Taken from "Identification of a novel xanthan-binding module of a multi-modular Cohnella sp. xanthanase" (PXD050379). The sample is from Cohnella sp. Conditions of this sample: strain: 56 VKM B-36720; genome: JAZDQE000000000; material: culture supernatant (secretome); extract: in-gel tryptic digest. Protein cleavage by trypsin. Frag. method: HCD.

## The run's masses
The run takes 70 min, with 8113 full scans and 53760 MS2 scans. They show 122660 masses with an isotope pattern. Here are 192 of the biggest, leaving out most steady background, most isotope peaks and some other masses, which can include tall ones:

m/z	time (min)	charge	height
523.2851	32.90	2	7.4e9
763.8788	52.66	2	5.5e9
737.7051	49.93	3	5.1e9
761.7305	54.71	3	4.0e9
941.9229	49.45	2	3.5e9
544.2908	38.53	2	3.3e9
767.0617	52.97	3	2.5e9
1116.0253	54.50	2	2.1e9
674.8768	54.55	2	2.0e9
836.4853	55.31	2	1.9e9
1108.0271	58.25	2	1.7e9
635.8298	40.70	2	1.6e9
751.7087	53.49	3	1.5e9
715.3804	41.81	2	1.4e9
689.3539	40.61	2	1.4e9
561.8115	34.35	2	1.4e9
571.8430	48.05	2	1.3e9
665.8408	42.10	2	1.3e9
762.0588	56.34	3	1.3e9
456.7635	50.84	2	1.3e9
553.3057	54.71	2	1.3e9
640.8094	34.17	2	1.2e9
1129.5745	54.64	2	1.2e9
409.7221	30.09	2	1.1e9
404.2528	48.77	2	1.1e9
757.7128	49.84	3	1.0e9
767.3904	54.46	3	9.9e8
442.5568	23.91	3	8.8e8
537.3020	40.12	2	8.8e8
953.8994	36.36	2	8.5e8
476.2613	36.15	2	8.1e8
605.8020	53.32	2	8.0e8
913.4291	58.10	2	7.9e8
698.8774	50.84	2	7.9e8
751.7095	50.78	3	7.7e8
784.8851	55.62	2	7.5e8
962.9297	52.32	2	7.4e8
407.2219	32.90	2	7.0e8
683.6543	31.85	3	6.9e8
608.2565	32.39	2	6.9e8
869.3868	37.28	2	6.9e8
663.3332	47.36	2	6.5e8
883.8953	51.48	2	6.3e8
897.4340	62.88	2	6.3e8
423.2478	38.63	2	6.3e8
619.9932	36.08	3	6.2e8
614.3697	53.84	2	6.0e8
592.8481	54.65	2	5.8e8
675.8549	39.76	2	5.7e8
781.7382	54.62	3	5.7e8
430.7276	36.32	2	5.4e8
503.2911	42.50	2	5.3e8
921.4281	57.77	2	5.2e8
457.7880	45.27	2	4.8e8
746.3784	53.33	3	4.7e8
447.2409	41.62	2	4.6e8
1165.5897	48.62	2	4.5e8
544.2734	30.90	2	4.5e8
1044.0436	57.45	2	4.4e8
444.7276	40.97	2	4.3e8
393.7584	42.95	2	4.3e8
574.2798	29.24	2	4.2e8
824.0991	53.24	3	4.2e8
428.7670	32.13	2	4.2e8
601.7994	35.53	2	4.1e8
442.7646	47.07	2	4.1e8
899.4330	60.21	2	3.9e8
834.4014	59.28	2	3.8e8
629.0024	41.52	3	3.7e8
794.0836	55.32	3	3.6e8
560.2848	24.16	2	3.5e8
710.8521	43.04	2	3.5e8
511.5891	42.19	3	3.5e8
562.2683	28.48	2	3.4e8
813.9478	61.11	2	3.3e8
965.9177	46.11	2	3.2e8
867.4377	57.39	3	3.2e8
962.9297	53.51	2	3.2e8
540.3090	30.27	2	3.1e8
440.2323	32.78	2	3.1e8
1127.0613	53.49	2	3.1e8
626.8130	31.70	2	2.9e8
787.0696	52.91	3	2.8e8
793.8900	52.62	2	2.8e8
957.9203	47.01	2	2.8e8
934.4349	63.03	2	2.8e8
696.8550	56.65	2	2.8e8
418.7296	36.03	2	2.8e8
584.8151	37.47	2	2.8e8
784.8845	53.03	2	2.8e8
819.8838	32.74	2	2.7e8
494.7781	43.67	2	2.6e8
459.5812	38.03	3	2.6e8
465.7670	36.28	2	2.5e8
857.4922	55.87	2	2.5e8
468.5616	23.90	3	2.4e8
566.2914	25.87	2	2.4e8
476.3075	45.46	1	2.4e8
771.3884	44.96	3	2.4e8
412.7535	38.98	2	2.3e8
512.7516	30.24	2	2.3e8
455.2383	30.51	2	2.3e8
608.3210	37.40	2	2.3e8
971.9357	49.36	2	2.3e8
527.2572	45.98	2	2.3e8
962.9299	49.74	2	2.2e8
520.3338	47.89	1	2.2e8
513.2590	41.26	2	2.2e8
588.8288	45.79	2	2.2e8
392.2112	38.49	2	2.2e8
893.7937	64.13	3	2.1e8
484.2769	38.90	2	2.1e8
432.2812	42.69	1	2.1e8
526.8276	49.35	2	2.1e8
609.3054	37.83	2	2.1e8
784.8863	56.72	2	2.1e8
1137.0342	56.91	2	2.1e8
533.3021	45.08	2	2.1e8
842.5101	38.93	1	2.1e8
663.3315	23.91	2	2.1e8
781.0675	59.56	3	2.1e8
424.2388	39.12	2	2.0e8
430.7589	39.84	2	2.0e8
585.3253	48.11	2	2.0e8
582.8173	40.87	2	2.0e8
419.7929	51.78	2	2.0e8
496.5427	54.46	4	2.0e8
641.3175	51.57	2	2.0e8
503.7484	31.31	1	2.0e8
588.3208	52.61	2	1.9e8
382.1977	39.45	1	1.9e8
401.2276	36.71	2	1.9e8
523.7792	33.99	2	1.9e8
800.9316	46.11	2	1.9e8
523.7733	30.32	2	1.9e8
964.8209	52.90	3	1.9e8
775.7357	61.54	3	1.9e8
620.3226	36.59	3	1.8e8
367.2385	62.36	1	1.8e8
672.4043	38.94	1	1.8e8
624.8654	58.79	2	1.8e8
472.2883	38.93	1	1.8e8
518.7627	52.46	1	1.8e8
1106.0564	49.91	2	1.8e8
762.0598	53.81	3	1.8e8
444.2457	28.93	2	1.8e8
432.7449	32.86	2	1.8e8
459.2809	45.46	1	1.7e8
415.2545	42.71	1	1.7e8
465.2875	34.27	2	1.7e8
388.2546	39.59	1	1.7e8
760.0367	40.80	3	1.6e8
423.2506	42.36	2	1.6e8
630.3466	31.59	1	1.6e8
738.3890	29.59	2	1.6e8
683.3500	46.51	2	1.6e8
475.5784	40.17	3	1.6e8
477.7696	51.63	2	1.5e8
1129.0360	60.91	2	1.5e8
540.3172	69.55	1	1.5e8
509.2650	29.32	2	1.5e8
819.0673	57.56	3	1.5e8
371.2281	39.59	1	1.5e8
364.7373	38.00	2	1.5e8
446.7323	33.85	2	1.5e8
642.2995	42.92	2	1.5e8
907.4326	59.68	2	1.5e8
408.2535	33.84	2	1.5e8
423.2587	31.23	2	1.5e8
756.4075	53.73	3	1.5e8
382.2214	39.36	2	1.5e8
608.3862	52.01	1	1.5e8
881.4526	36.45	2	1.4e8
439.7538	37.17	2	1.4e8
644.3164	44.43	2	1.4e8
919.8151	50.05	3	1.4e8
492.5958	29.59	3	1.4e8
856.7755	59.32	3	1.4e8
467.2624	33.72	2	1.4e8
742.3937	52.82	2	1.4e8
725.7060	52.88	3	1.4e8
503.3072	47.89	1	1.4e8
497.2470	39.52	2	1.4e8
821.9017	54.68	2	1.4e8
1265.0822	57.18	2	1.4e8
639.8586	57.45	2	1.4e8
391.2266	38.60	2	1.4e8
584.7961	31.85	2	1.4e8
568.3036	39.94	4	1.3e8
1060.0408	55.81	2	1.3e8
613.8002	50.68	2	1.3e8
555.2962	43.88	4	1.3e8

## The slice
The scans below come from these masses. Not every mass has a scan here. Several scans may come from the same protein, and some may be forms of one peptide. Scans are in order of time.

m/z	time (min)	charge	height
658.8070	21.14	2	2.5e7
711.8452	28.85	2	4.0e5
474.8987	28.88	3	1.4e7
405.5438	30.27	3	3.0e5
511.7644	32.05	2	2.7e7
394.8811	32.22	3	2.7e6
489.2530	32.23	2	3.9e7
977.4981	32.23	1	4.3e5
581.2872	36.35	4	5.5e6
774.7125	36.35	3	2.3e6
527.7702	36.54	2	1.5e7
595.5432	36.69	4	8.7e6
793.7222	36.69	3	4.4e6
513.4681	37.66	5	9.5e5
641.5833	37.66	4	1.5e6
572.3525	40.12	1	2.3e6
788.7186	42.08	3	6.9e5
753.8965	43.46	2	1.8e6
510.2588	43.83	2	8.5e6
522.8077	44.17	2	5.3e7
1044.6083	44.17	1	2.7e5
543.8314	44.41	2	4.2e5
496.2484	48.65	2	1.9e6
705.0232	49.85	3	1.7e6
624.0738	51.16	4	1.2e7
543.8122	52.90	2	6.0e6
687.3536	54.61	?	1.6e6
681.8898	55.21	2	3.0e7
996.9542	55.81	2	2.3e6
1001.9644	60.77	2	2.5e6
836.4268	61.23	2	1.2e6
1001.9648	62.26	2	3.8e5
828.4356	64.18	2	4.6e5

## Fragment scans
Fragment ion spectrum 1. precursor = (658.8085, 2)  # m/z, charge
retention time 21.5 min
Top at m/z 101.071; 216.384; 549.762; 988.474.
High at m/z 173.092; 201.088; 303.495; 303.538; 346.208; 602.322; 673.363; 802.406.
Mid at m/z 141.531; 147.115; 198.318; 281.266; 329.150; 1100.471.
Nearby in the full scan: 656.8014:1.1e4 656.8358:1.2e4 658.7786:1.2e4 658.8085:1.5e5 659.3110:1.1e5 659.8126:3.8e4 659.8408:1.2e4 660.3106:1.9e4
Annotated peaks:
988.474 y10
549.762 y11-H2O++
101.071 Q immonium
201.088 b2
173.092 a2
802.406 y8
673.363 y7
602.322 y6
346.208 y3
329.150 b3
147.115 y1
Best candidate: AEQGEEAANAAQK, firm, 99%
From: Isocitrate dehydrogenase [NADP] (icd, A0ABT6TD27, Cohnella hashimotonis)

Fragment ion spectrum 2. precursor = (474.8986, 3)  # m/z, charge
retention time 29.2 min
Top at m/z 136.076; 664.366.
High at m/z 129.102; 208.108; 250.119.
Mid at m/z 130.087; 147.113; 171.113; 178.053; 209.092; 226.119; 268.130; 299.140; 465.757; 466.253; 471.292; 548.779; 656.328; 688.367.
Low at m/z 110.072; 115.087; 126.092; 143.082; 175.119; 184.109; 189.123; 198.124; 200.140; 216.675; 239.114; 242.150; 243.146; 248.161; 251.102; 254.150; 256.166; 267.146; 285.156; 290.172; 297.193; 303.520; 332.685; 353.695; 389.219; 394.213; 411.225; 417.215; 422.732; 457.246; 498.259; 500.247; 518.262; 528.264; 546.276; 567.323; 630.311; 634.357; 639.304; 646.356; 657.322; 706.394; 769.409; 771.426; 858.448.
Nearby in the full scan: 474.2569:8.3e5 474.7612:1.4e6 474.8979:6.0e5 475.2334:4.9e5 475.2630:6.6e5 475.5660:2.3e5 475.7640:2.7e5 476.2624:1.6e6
Annotated peaks:
136.076 Y immonium
129.102 y1-H2O
471.292 y5
147.113 y1
299.140 a2
130.087 y1-NH3
548.779 y10++
630.311 y11++
498.259 y9++
858.448 y8
110.072 H immonium
634.357 y6
771.426 y7
Best candidate: YYTHSHYPGGLK, firm, 99%
From: Large ribosomal subunit protein uL13 (rplM, A0ABT6T9B7, Cohnella hashimotonis)

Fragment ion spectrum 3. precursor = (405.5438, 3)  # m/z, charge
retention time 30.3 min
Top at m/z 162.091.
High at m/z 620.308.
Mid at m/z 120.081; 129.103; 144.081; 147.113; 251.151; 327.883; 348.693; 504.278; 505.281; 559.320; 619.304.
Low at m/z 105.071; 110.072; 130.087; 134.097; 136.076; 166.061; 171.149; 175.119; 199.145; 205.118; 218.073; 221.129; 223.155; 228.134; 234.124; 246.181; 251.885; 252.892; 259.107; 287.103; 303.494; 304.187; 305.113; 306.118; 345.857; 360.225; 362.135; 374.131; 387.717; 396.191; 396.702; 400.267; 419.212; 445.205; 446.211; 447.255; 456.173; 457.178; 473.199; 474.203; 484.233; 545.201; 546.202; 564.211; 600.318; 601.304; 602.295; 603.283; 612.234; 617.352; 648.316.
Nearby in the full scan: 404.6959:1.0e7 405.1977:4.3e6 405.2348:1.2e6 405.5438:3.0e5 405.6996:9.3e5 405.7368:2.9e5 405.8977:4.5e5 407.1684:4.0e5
Annotated peaks: none
Best candidate: no peptide assigned

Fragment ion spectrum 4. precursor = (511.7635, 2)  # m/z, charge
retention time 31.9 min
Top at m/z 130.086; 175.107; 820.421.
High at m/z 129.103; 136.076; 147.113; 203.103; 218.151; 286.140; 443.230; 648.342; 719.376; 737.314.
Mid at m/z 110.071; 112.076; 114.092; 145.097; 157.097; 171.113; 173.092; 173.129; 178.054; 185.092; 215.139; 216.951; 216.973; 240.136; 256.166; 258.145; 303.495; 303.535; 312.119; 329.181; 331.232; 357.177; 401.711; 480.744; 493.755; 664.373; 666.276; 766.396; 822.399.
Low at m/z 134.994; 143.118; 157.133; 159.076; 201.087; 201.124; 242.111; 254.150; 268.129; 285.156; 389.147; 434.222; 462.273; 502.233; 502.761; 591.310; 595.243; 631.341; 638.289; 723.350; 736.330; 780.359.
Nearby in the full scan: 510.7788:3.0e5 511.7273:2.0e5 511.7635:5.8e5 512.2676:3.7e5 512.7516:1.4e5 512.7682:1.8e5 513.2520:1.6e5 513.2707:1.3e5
Annotated peaks: none
Best candidate: unknown

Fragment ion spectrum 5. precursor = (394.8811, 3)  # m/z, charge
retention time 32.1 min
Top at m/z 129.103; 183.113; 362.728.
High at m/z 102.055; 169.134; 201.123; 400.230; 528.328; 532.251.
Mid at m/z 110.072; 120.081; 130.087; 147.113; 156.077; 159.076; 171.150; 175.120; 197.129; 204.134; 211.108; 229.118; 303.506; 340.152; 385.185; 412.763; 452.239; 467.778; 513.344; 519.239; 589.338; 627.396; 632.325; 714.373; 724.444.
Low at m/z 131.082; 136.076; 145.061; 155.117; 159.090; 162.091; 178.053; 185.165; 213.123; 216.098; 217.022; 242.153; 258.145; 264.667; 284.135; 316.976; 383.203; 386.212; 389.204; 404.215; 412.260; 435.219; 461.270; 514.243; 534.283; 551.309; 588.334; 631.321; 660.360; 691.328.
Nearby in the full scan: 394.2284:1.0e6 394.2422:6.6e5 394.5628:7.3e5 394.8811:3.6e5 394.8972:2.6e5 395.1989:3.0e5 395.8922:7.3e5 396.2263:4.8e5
Annotated peaks:
129.103 y1-H2O
102.055 E immonium
147.113 y1
130.087 y1-NH3
519.239 y5
110.072 H immonium
204.134 y2
452.239 b3
632.325 y6
714.373 y7-NH3
435.219 b3-NH3
389.204 prec-NH3+++
551.309 b4
404.215 y4
534.283 b4-NH3
159.090 W immonium
Best candidate: KWHVIDAEGK, good, 90%
From: Large ribosomal subunit protein uL13 (rplM, A0ABT6T9B7, Cohnella hashimotonis)

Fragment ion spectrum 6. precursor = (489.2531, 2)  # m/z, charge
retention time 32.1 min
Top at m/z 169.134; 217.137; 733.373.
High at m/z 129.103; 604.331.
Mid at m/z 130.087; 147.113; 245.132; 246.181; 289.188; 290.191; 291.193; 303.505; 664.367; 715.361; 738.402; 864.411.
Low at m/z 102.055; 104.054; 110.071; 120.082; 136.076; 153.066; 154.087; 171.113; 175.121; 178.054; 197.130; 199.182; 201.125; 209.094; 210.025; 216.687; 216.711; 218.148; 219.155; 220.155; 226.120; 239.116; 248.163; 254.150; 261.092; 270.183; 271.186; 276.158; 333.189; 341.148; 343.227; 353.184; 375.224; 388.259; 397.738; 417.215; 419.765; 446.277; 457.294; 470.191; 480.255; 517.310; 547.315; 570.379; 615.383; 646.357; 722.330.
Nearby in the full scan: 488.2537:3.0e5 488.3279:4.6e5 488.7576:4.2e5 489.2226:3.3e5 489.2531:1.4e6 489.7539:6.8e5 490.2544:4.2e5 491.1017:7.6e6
Annotated peaks:
217.137 a2
733.373 y7
604.331 y6
129.103 y1-H2O
864.411 y8
245.132 b2
147.113 y1
715.361 y7-H2O
130.087 y1-NH3
246.181 y2
104.054 M immonium
261.092 internal ME
375.224 y3
102.055 E immonium
Best candidate: LMEGATEVK, firm, 99%
From: Isocitrate dehydrogenase [NADP] (icd, A0ABT6TD27, Cohnella hashimotonis)

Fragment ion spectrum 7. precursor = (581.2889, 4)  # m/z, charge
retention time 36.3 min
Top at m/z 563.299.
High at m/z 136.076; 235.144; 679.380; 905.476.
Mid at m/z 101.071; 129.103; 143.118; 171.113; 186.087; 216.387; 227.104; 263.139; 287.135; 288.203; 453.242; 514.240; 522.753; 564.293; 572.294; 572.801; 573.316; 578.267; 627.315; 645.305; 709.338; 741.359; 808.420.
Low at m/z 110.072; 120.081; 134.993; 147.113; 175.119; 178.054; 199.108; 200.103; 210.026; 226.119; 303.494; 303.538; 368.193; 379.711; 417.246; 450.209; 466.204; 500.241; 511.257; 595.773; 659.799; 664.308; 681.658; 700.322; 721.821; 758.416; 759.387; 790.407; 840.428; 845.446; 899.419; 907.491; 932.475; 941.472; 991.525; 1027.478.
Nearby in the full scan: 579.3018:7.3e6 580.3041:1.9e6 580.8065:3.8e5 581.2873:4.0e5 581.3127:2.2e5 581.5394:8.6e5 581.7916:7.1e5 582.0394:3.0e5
Annotated peaks:
136.076 Y immonium
235.144 a2
905.476 y7
679.380 y5
263.139 b2
453.242 y7++
101.071 Q immonium
645.305 b12++
288.203 y2
572.294 y9-H2O++
709.338 b13++
808.420 y6
417.246 y3
790.407 y6-H2O
175.119 y1
110.072 H immonium
500.241 internal HPHQ
200.103 internal AGA
Best candidate: VYAGAEHPHQAQQPEVYELR, good, 90%
From: Large ribosomal subunit protein uL13 (rplM, A0ABT6T9B7, Cohnella hashimotonis)

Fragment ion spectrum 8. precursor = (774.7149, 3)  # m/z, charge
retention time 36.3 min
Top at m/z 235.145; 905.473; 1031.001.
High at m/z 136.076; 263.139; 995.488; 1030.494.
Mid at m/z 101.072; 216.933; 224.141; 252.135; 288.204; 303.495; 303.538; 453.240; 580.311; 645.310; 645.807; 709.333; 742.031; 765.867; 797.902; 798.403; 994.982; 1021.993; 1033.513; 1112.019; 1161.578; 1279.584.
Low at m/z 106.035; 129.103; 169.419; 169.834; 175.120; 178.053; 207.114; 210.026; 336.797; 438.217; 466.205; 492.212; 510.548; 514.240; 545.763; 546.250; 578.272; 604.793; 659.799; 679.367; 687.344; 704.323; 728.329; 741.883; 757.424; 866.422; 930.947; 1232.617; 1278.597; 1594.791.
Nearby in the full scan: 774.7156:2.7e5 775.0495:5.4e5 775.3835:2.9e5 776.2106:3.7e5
The same neutral mass as scan 7, at another charge and at about the same time. The peaks in common include that scan's b2, b12++, b13++, y1, y2, y5, y7 and y7++.
Annotated peaks:
1031.001 y18++ 13C
905.473 y7
235.145 a2
1030.494 y18++
136.076 Y immonium
263.139 b2
995.488 y17++ 13C
994.982 y17++
798.403 y13++ 13C
709.333 b13++
645.807 b12++ 13C
797.902 y13++
288.204 y2
1112.019 y19++
453.240 y7++
1161.578 y9
645.310 b12++
1021.993 y18-NH3++
580.311 y4
101.072 Q immonium
1033.513 y8
1594.791 y13
728.329 b7
866.422 y14++
1232.617 y10
679.367 y5
930.947 y15++
175.120 y1
545.763 b10++
Best candidate: VYAGAEHPHQAQQPEVYELR, firm, 99%
From: Large ribosomal subunit protein uL13 (rplM, A0ABT6T9B7, Cohnella hashimotonis)

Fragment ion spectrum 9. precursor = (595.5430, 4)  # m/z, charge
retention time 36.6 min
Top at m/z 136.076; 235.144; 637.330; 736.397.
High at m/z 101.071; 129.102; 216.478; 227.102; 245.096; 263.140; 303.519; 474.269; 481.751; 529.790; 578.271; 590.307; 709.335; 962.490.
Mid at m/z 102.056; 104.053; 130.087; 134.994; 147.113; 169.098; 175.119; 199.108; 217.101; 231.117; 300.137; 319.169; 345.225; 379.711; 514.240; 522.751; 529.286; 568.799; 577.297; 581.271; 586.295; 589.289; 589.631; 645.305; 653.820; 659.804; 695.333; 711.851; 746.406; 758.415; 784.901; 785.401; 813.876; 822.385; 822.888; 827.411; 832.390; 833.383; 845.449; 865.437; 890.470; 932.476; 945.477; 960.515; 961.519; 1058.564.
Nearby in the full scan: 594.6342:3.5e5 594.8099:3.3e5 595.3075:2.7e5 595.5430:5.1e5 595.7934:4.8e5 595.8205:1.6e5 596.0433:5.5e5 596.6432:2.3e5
Against scan 7, this peptide measures about 57.02 Da heavier. Recurring here: scan 7's b2, b12++ and b13++. Moved by the same mass: that scan's y2 to 345.225 (y3 here), y3 to 474.269 (y4 here), y5 to 736.397 (y6 here), y6 to 865.437 (y7 here), y7 to 962.490 (y8 here).
Annotated peaks:
235.144 a2
136.076 Y immonium
637.330 y5
736.397 y6
962.490 y8
709.335 b13++
263.140 b2
227.102 internal PE
481.751 y8++
474.269 y4
101.071 Q immonium
945.477 y8-NH3
345.225 y3
645.305 b12++
822.888 b15++ 13C
865.437 y7
822.385 b15++
199.108 internal PE-CO
102.056 E immonium
581.271 b11++
319.169 y5++
813.876 b15-NH3++
Best candidate: VYAGAEHPHQAQQPEVYELRG, good, 90%
From: Large ribosomal subunit protein uL13 (rplM, A0ABT6T9B7, Cohnella hashimotonis)

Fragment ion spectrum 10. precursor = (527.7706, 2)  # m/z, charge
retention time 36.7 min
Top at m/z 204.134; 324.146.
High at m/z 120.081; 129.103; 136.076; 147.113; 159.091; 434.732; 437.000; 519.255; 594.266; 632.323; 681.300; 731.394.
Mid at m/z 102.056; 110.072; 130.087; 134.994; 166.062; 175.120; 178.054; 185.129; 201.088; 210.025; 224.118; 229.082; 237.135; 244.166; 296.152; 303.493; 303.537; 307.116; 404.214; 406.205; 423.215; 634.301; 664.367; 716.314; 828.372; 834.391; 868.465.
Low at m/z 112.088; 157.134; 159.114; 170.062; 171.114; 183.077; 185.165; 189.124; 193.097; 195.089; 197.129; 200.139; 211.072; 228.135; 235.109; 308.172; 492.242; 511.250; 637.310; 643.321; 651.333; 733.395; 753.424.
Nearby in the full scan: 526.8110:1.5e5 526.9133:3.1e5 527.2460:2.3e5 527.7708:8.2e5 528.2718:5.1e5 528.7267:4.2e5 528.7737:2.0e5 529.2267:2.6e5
Against scan 5, this peptide measures about 128.09 Da lighter. The peaks in common include that scan's y1, y2, y4 and y6. Shifted by that mass: scan 5's b3 to 324.146 (b2 here), b4 to 423.215 (b3 here).
Annotated peaks:
324.146 b2
204.134 y2
519.255 prec-NH3++
129.103 y1-H2O
731.394 y7
434.732 y8++
147.113 y1
632.323 y6
159.091 W immonium
404.214 y4
423.215 b3
130.087 y1-NH3
110.072 H immonium
201.088 internal AE
237.135 internal HV
102.056 E immonium
296.152 a2
183.077 internal AE-H2O
651.333 b5
Best candidate: WHVIDAEGK, firm, 99%
From: Large ribosomal subunit protein uL13 (rplM, A0ABT6T9B7, Cohnella hashimotonis)

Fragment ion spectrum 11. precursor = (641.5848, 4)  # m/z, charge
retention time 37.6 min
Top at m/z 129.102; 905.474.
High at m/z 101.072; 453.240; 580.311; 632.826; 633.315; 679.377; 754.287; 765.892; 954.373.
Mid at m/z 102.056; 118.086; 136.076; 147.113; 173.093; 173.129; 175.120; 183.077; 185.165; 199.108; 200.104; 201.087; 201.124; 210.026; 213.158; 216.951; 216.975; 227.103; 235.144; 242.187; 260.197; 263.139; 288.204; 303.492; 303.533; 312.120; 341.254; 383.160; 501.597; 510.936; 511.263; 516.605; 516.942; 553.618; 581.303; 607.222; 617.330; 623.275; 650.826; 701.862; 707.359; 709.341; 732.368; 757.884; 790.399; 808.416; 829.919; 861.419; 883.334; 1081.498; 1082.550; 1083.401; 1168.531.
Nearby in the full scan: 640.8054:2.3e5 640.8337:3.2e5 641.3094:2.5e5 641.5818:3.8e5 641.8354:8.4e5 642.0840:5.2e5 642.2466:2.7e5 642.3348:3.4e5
Compared with scan 7, this peptide measures about 241.18 Da heavier. Recurring here: that scan's y1, y2, y5, y6, y7 and y7++. Moved by the same mass, divided by the ion's charge: scan 7's b12++ to 765.892 (b14++ here), b13++ to 829.919 (b15++ here).
Annotated peaks:
905.474 y7
679.377 y5
580.311 y4
101.072 Q immonium
453.240 y7++
765.892 b14++
829.919 b15++
242.187 b2
136.076 Y immonium
288.204 y2
808.416 y6
581.303 y9++
701.862 b13++
200.104 internal AGA
553.618 b15+++
341.254 b3
102.056 E immonium
510.936 b14+++
790.399 y6-H2O
175.120 y1
Best candidate: LKVYAGAEHPHQAQQPEVYELR, good, 90%
From: Large ribosomal subunit protein uL13 (rplM, A0ABT6T9B7, Cohnella hashimotonis)

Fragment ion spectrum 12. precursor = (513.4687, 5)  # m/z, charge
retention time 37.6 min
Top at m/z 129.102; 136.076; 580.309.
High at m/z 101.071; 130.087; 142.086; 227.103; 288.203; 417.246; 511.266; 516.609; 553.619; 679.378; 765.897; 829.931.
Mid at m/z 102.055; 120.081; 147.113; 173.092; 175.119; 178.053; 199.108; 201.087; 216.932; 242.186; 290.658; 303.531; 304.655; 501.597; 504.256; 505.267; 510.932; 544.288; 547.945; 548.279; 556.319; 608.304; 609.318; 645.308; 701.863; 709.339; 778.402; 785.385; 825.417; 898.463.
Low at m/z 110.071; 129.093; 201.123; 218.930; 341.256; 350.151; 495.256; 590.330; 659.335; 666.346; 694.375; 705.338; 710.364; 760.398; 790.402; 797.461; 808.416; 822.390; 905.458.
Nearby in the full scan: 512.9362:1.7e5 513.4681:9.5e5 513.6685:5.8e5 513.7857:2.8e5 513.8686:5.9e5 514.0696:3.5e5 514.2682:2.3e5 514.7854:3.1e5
Same neutral mass as scan 11, at another charge and at about the same time. The peaks in common include scan 11's b14+++, b15++, b15+++, y1, y2, y4, y5 and y6.
Annotated peaks:
580.309 y4
136.076 Y immonium
679.378 y5
227.103 internal PE
553.619 b15+++
288.203 y2
765.897 b14++
101.071 Q immonium
417.246 y3
511.266 b14+++ 13C
829.931 b15++
608.304 y10-NH3++
510.932 b14+++
242.186 b2
290.658 y4++
505.267 internal VYEL
175.119 y1
201.087 internal AE
173.092 internal AE-CO
199.108 internal PE-CO
701.863 b13++
102.055 E immonium
808.416 y6
666.346 b12++
790.402 y6-H2O
110.071 H immonium
341.256 b3
Best candidate: LKVYAGAEHPHQAQQPEVYELR, firm, 99%
From: Large ribosomal subunit protein uL13 (rplM, A0ABT6T9B7, Cohnella hashimotonis)

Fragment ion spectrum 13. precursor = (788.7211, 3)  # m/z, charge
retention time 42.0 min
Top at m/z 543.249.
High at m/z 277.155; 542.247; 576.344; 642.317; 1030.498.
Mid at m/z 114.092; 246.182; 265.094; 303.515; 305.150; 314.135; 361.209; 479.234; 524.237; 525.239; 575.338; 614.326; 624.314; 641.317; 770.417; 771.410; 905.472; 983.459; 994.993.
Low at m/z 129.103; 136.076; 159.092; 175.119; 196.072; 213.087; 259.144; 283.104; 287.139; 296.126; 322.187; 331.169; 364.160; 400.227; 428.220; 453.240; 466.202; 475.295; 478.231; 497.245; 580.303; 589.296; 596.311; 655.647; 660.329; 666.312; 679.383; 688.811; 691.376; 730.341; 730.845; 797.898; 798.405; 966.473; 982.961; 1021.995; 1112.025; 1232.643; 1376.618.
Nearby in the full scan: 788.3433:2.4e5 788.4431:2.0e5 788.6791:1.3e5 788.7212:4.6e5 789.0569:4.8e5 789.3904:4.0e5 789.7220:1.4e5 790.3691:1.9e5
Relative to scan 7, the neutral mass is about 42.01 Da heavier. Shared peaks include scan 7's y1, y5, y7 and y7++. Moved by the same mass, divided by the ion's charge: that scan's b2 to 305.150, b12++ to 666.312, b13++ to 730.341.
Annotated peaks:
1030.498 y18++
277.155 a2
905.472 y7
114.092 a1
994.993 y17++
305.150 b2
1112.025 y19++
136.076 Y immonium
175.119 y1
666.312 b12++
798.405 y13++ 13C
730.845 b13++ 13C
966.473 y16++
797.898 y13++
730.341 b13++
287.139 b2-H2O
580.303 y4
400.227 y3-NH3
364.160 internal EHP
1021.995 y18-NH3++
1232.643 y10
679.383 y5
453.240 y7++
Best candidate: [Acetyl]-VYAGAEHPHQAQQPEVYELR, fair, 65% or other, speculative, 35%
From: Large ribosomal subunit protein uL13 (rplM, A0ABT6T9B7, Cohnella hashimotonis), if the peptide is right

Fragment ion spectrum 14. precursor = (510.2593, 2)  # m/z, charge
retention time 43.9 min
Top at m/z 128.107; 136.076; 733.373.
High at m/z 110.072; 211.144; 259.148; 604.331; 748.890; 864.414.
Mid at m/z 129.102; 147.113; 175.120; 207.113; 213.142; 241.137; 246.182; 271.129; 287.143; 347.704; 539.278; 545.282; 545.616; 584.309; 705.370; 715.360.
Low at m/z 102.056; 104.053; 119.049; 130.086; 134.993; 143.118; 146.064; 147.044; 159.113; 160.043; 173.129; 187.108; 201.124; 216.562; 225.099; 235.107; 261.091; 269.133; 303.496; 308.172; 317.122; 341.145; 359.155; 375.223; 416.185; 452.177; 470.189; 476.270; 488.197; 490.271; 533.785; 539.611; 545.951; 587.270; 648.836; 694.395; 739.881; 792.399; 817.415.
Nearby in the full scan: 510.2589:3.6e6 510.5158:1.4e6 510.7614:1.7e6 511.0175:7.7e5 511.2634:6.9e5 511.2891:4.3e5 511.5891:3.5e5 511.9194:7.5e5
Against scan 6, this peptide measures about 42.01 Da heavier. Shared peaks include that scan's y1, y2, y3, y6, y7 and y8. Shifted by that mass: that scan's b2 to 287.143.
Annotated peaks:
128.107 a1
733.373 y7
259.148 a2
604.331 y6
864.414 y8
246.182 y2
715.360 y7-H2O
287.143 b2
129.102 y1-H2O
147.113 y1
130.086 y1-NH3
104.053 M immonium
476.270 y4
269.133 b2-H2O
102.056 E immonium
375.223 y3
359.155 internal EGAT
416.185 b3
261.091 internal ME
Best candidate: [Acetyl]-LMEGATEVK, fair, 80% or other, speculative, 20%
From: Isocitrate dehydrogenase [NADP] (icd, A0ABT6TD27, Cohnella hashimotonis), if the peptide is right

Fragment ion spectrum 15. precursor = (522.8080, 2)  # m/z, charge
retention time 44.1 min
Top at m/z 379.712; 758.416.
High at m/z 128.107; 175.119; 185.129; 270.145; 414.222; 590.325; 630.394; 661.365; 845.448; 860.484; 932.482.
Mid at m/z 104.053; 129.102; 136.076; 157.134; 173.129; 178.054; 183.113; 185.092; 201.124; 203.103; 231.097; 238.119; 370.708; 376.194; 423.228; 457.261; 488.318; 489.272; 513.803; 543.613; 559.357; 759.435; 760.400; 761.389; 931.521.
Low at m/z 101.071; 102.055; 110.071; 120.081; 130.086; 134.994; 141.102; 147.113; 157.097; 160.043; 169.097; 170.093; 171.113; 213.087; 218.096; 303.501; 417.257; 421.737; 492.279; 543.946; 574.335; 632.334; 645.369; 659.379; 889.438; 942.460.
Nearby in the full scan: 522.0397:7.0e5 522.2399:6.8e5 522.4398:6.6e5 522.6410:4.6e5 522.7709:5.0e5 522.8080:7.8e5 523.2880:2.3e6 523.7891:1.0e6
Annotated peaks:
630.394 y6
860.484 y8
175.119 y1
185.129 b2
157.134 a2
759.435 y7
559.357 y5
457.261 y9-H2O++
488.318 y4
931.521 y9
513.803 prec-H2O++
421.737 y8-H2O++
102.055 E immonium
Best candidate: LATEAASLIR, firm, 99%
From: Large ribosomal subunit protein uL13 (rplM, A0ABT6T9B7, Cohnella hashimotonis)
Likely co-fragmented peptide: LSSPATLNSR (2+), giving b2 201.124, y3 376.194, y5 590.325, y6 661.365, y7 758.416, y8 845.448, y9 932.482

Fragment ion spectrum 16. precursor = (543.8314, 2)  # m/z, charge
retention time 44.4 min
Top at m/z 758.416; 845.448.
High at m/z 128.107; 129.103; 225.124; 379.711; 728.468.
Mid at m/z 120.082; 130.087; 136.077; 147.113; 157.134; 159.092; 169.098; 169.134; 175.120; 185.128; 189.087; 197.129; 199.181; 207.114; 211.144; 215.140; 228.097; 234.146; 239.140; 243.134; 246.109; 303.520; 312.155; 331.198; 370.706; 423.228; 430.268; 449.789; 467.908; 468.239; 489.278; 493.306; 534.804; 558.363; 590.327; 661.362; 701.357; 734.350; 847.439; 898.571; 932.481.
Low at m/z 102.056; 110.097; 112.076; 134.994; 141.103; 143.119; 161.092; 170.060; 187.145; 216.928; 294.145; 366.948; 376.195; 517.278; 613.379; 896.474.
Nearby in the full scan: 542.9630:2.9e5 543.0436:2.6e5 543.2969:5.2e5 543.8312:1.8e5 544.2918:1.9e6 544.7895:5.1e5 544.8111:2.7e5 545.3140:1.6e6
Annotated peaks:
129.103 y1-H2O
728.468 y7
147.113 y1
430.268 y4
246.109 b3
449.789 y9++
228.097 b3-H2O
130.087 y1-NH3
493.306 y10++
189.087 b2
898.571 y9
234.146 y2
558.363 y5
161.092 a2
Best candidate: TSGIGIKPVSK, firm, 99%
From: Isocitrate dehydrogenase [NADP] (icd, A0ABT6TD27, Cohnella hashimotonis)

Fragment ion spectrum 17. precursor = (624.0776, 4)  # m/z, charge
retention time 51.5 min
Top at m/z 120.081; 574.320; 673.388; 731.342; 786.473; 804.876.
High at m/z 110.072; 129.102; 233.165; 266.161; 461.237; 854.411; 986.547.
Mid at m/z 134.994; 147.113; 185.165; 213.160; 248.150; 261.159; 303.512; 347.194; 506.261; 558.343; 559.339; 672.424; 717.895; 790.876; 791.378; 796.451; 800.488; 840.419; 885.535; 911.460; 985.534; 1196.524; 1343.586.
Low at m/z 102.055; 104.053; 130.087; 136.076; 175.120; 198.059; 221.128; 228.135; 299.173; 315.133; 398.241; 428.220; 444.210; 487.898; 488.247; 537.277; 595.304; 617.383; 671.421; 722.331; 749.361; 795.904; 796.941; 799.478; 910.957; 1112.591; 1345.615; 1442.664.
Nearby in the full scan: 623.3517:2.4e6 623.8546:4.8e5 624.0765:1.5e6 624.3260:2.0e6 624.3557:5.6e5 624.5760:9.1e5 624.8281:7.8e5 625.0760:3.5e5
Annotated peaks:
804.876 b14++
673.388 y6
120.081 F immonium
786.473 y7
731.342 b13++
574.320 y5
854.411 b15++
266.161 b2
129.102 y1-H2O
110.072 H immonium
461.237 y4
185.165 internal VI-CO
213.160 internal VI
248.150 b2-H2O
147.113 y1
911.460 b16++ 13C
347.194 y3
885.535 y8
722.331 b13-H2O++
487.898 b13+++
910.957 b16++
315.133 internal NAE
130.087 y1-NH3
299.173 internal INA
102.055 E immonium
398.241 internal VINA
228.135 internal IN
537.277 b9++
444.210 y4-NH3
Best candidate: HKPEFTPHVDTGDFVIVINAEK, good, 90%
From: Large ribosomal subunit protein uL13 (rplM, A0ABT6T9B7, Cohnella hashimotonis)

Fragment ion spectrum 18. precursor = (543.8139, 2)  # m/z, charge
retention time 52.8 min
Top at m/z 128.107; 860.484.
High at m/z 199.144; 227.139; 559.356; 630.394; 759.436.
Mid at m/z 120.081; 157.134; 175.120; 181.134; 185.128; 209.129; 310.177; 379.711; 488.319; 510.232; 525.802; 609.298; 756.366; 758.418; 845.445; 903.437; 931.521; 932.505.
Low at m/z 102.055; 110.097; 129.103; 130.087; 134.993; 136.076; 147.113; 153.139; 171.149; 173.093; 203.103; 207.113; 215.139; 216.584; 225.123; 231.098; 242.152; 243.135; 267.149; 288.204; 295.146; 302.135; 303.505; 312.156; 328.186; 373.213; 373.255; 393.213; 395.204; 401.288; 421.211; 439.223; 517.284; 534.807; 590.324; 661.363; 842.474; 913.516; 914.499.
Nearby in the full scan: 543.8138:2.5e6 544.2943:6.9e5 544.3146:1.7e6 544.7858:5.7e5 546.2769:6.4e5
Against scan 15, the neutral mass is about 42.01 Da heavier. The peaks in common include that scan's y1, y4, y5, y6, y7, y8 and y9. Shifted by that mass: scan 15's b2 to 227.139.
Annotated peaks:
860.484 y8
128.107 a1
630.394 y6
199.144 a2
227.139 b2
759.436 y7
559.356 y5
931.521 y9
209.129 b2-H2O
175.120 y1
488.319 y4
310.177 b3-H2O
328.186 b3
231.098 internal TE
913.516 y9-H2O
302.135 internal ATE
203.103 internal TE-CO
842.474 y8-H2O
439.223 b4-H2O
173.093 internal AT
288.204 y2
401.288 y3
534.807 prec-H2O++
102.055 E immonium
914.499 y9-NH3
Best candidate: [Acetyl]-LATEAASLIR, fair, 75% or other, speculative, 25%
From: Large ribosomal subunit protein uL13 (rplM, A0ABT6T9B7, Cohnella hashimotonis), if the peptide is right

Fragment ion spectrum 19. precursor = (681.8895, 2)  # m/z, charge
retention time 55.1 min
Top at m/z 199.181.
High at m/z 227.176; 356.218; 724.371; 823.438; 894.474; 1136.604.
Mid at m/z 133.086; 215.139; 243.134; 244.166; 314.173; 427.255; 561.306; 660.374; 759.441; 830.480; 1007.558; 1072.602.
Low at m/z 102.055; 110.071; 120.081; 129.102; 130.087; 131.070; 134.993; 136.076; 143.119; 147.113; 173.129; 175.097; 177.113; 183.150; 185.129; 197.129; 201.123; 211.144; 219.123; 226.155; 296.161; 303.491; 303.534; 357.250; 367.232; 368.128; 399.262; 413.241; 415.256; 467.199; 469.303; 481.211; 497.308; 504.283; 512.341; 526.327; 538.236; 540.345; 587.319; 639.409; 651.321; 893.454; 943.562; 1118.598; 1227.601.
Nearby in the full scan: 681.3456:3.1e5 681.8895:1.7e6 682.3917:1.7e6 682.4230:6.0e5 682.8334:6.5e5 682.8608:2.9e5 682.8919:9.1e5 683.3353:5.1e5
Annotated peaks:
199.181 a2
227.176 b2
356.218 b3
894.474 y8
724.371 y6
1136.604 y10
823.438 y7
244.166 y2
561.306 y5
243.134 internal IE
1007.558 y9
1072.602 y10-CH4SO
427.255 internal IELA
830.480 y8-CH4SO
660.374 y6-CH4SO
759.441 y7-CH4SO
215.139 internal IE-CO
314.173 internal ELA
469.303 b4
943.562 y9-CH4SO
147.113 y1
136.076 Y immonium
540.345 b5
357.250 y3
129.102 y1-H2O
497.308 y5-CH4SO
368.128 internal YGM[Oxidation]
413.241 internal ELAV
504.283 y4
183.150 internal LP-CO
211.144 internal LP
226.155 y2-H2O
512.341 a5
130.087 y1-NH3
185.129 internal LA
467.199 internal VYGM[Oxidation]
102.055 E immonium
639.409 b6
481.211 internal YGM[Oxidation]L
296.161 internal ELA-H2O
1118.598 y10-H2O
Best candidate: IIELAVYGM[Oxidation]LPK, firm, 99%
From: Large ribosomal subunit protein uL13 (rplM, A0ABT6T9B7, Cohnella hashimotonis)

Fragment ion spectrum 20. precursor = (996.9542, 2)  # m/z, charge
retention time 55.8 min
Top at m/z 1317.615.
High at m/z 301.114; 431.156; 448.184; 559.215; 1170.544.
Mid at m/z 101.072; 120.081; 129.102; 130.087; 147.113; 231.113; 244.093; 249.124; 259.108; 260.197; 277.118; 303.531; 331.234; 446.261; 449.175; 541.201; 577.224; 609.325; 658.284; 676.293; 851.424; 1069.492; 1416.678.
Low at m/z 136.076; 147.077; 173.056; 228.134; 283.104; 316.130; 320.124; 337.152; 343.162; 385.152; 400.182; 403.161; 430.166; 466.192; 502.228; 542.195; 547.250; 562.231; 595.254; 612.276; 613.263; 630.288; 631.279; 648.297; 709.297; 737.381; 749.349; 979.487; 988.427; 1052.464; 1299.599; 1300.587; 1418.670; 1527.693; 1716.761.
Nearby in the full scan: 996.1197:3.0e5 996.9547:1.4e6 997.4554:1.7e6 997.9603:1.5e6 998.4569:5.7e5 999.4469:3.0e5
Annotated peaks:
1317.615 y10
1170.544 y9
559.215 b5-H2O
431.156 b4-H2O
301.114 internal GDQ
448.184 internal FGDQ
147.113 y1
658.284 b6-H2O
249.124 a2
259.108 b2-H2O
1069.492 y8
1416.678 y11
446.261 y4
851.424 y7
609.325 y5
331.234 y3
676.293 b6
120.081 F immonium
260.197 y2
577.224 b5
244.093 internal DQ
130.087 y1-NH3
101.072 Q immonium
129.102 y1-H2O
277.118 b2
320.124 internal TW[Dioxidation]
316.130 b3-H2O
648.297 a6
1300.587 y10-NH3
1052.464 y8-NH3
173.056 internal GD
737.381 y6
400.182 internal GDQV
1299.599 y10-H2O
228.134 internal QV
136.076 Y immonium
343.162 internal DQV
Best candidate: EFGDQVFTW[Dioxidation]NQYDAIK, good, 90%
From: Isocitrate dehydrogenase [NADP] (icd, A0ABT6TD27, Cohnella hashimotonis)

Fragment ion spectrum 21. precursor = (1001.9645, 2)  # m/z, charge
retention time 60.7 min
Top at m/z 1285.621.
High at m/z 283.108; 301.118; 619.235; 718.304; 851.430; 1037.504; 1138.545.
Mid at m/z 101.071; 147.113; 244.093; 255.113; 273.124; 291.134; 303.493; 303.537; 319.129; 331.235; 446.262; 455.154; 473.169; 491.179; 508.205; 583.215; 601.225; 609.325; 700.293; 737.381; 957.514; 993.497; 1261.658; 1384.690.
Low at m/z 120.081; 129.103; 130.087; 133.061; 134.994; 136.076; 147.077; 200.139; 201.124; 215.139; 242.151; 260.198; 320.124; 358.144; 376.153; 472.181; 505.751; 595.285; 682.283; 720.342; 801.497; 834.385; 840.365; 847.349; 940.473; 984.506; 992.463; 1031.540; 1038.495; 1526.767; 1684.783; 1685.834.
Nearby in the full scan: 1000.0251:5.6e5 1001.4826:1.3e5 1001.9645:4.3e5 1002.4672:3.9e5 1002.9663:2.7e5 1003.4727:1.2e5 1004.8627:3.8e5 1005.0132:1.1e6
Relative to scan 20, this peptide measures about 10.02 Da heavier. Recurring here: scan 20's y1, y2, y3, y4, y5, y6 and y7.
Annotated peaks:
1285.621 y10
1138.545 y9
301.118 b2-H2O
718.304 b6
1037.504 y8
619.235 b5
851.430 y7
1384.690 y11
700.293 b6-H2O
291.134 a2
601.225 b5-H2O
147.113 y1
473.169 b4-H2O
244.093 internal DQ
446.262 y4
609.325 y5
491.179 b4
331.235 y3
737.381 y6
319.129 b2
101.071 Q immonium
120.081 F immonium
129.103 y1-H2O
260.198 y2
136.076 Y immonium
130.087 y1-NH3
358.144 b3-H2O
320.124 internal FGD
376.153 b3
1684.783 y14
847.349 b7-H2O
Best candidate: [Acetyl]-EFGDQVFTWNQYDAIK, fair, 65% or other, speculative, 35%
From: Isocitrate dehydrogenase [NADP] (icd, A0ABT6TD27, Cohnella hashimotonis), if the peptide is right

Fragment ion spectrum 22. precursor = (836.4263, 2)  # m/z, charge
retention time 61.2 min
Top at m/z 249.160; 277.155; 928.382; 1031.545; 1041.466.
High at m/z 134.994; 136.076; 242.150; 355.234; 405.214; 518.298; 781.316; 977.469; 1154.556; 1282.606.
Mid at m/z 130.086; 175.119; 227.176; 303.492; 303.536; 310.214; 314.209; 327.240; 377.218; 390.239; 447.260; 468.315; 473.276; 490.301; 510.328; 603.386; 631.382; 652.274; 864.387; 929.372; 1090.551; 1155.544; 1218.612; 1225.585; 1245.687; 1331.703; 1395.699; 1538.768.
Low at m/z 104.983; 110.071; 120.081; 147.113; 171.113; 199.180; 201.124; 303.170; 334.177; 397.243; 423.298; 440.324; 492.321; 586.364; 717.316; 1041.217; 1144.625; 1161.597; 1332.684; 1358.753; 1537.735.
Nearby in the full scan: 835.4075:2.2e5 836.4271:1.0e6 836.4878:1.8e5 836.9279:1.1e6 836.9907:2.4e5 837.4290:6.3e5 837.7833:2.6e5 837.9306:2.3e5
Annotated peaks:
249.160 a2
277.155 b2
1041.466 y8
928.382 y7
518.298 b5
1154.556 y9
136.076 Y immonium
1282.606 y11
355.234 internal ILGA
977.469 y8-CH4SO
242.150 internal LGA
781.316 y6
1395.699 y12
490.301 a5
631.382 b6
864.387 y7-CH4SO
1218.612 y11-CH4SO
1331.703 y12-CH4SO
175.119 y1
652.274 y5
1090.551 y9-CH4SO
603.386 a6
1225.585 y10
390.239 b3
447.260 b4
227.176 internal IL
1161.597 y10-CH4SO
717.316 y6-CH4SO
120.081 F immonium
171.113 internal LG
199.180 internal IL-CO
Best candidate: YILGAILFENTM[Oxidation]N[Deamidated]R, tentative, 60% or YILGAILFEN[Deamidated]TM[Oxidation]NR, speculative, 35%
These differ only in where the modification sits.
From: fructose-bisphosphate aldolase (DFP98_11710, A0A3D9JLV9, Cohnella phaseoli)

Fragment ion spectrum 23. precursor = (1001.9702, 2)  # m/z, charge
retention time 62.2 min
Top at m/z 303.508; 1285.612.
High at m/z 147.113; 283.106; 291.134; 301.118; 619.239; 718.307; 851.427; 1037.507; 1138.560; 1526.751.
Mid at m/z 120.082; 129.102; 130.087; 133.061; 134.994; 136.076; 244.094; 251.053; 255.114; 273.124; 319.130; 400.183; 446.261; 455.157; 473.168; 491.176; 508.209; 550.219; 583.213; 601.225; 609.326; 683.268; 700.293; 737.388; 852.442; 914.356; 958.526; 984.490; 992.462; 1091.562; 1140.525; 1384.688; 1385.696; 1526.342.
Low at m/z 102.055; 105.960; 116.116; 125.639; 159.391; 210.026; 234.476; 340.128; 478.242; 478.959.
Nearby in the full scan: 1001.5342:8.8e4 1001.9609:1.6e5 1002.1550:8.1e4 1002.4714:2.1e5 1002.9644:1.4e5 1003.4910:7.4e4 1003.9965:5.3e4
Compared with scan 20, this peptide measures about 10.03 Da heavier. Recurring here: scan 20's y1, y4, y5, y6 and y7.
Annotated peaks:
1285.612 y10
1138.560 y9
147.113 y1
301.118 b2-H2O
619.239 b5
291.134 a2
1037.507 y8
851.427 y7
718.307 b6
601.225 b5-H2O
700.293 b6-H2O
491.176 b4
609.326 y5
1385.696 y11 13C
136.076 Y immonium
319.130 b2
446.261 y4
1384.688 y11
473.168 b4-H2O
129.102 y1-H2O
120.082 F immonium
130.087 y1-NH3
244.094 internal DQ
400.183 internal GDQV
737.388 y6
102.055 E immonium
Best candidate: [Acetyl]-EFGDQVFTWNQYDAIK, tentative, 60% or other, tentative, 40%
From: Isocitrate dehydrogenase [NADP] (icd, A0ABT6TD27, Cohnella hashimotonis), if the peptide is right

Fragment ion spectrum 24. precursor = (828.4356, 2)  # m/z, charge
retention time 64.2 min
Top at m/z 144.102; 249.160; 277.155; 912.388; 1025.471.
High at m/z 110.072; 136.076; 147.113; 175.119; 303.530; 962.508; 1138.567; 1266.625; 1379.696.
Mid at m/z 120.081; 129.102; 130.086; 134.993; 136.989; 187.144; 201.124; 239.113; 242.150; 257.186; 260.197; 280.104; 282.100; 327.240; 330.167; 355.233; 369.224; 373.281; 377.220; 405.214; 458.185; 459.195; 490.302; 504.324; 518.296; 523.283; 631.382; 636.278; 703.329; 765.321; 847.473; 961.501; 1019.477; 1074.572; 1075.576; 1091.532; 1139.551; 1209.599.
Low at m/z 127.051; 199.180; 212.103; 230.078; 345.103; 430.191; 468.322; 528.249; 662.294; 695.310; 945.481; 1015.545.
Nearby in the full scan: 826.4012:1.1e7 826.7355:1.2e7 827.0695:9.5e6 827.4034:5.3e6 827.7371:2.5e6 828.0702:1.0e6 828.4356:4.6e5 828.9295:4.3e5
Annotated peaks:
249.160 a2
1025.471 y8
912.388 y7
277.155 b2
1266.625 y11
136.076 Y immonium
1138.567 y9
1379.696 y12
175.119 y1
518.296 b5
765.321 y6
242.150 internal LGA
490.302 a5
355.233 internal ILGA
636.278 y5
631.382 b6
120.081 F immonium
1209.599 y10
Best candidate: YILGAILFENTMN[Deamidated]R, tentative, 55% or YILGAILFEN[Deamidated]TMNR, speculative, 30% or other, speculative, 15%
These differ only in where the modification sits.
From: fructose-bisphosphate aldolase (DFP98_11710, A0A3D9JLV9, Cohnella phaseoli)

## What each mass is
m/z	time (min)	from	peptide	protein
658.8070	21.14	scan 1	AEQGEEAANAAQK	icd
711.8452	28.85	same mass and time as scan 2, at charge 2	YYTHSHYPGGLK	rplM
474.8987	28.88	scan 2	YYTHSHYPGGLK	rplM
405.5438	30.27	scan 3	unlabelled	-
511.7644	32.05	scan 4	unlabelled	-
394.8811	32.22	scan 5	KWHVIDAEGK	rplM
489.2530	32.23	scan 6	LMEGATEVK	icd
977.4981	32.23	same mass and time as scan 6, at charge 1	LMEGATEVK	icd
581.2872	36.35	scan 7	VYAGAEHPHQAQQPEVYELR	rplM
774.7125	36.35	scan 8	VYAGAEHPHQAQQPEVYELR	rplM
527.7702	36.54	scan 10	WHVIDAEGK	rplM
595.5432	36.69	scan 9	VYAGAEHPHQAQQPEVYELRG	rplM
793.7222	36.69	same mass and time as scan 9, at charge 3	VYAGAEHPHQAQQPEVYELRG	rplM
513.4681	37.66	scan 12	LKVYAGAEHPHQAQQPEVYELR	rplM
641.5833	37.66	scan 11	LKVYAGAEHPHQAQQPEVYELR	rplM
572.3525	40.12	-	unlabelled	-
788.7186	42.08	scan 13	[Acetyl]-VYAGAEHPHQAQQPEVYELR (uncertain)	rplM, if the peptide is right
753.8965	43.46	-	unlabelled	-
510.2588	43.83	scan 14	[Acetyl]-LMEGATEVK (uncertain)	icd, if the peptide is right
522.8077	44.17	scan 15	LATEAASLIR	rplM
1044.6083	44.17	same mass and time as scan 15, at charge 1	LATEAASLIR	rplM
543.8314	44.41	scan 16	TSGIGIKPVSK	icd
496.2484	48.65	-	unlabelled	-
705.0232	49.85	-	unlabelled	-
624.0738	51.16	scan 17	HKPEFTPHVDTGDFVIVINAEK	rplM
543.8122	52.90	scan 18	[Acetyl]-LATEAASLIR (uncertain)	rplM, if the peptide is right
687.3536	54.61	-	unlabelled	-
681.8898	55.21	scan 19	IIELAVYGM[Oxidation]LPK	rplM
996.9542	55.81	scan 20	EFGDQVFTW[Dioxidation]NQYDAIK	icd
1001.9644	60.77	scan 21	[Acetyl]-EFGDQVFTWNQYDAIK (uncertain)	icd, if the peptide is right
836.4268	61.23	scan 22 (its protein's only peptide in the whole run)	YILGAILFENTM[Oxidation]N[Deamidated]R (site uncertain)	fructose-bisphosphate aldolase (A0A3D9JLV9) (rests on one peptide)
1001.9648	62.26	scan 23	[Acetyl]-EFGDQVFTWNQYDAIK (uncertain)	icd, if the peptide is right
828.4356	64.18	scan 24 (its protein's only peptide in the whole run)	YILGAILFENTMN[Deamidated]R (site uncertain)	fructose-bisphosphate aldolase (A0A3D9JLV9) (rests on one peptide)

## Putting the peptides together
- Scans 1, 6, 16 and 20: 4 peptides of Isocitrate dehydrogenase [NADP] (icd, A0ABT6TD27, Cohnella hashimotonis). These scans cover residues 193-203, 252-280 and 411-419 of its 431 residues. Scans 14, 21 and 23 may belong here too.
- Scans 2, 5, 7, 8, 9, 10, 11, 12, 15, 17 and 19: 9 peptides of Large ribosomal subunit protein uL13 (rplM, A0ABT6T9B7, Cohnella hashimotonis). These scans cover residues 15-24, 29-38, 41-62, 75-86, 101-112 and 123-145 of its 145 residues. Scans 13 and 18 may belong here too.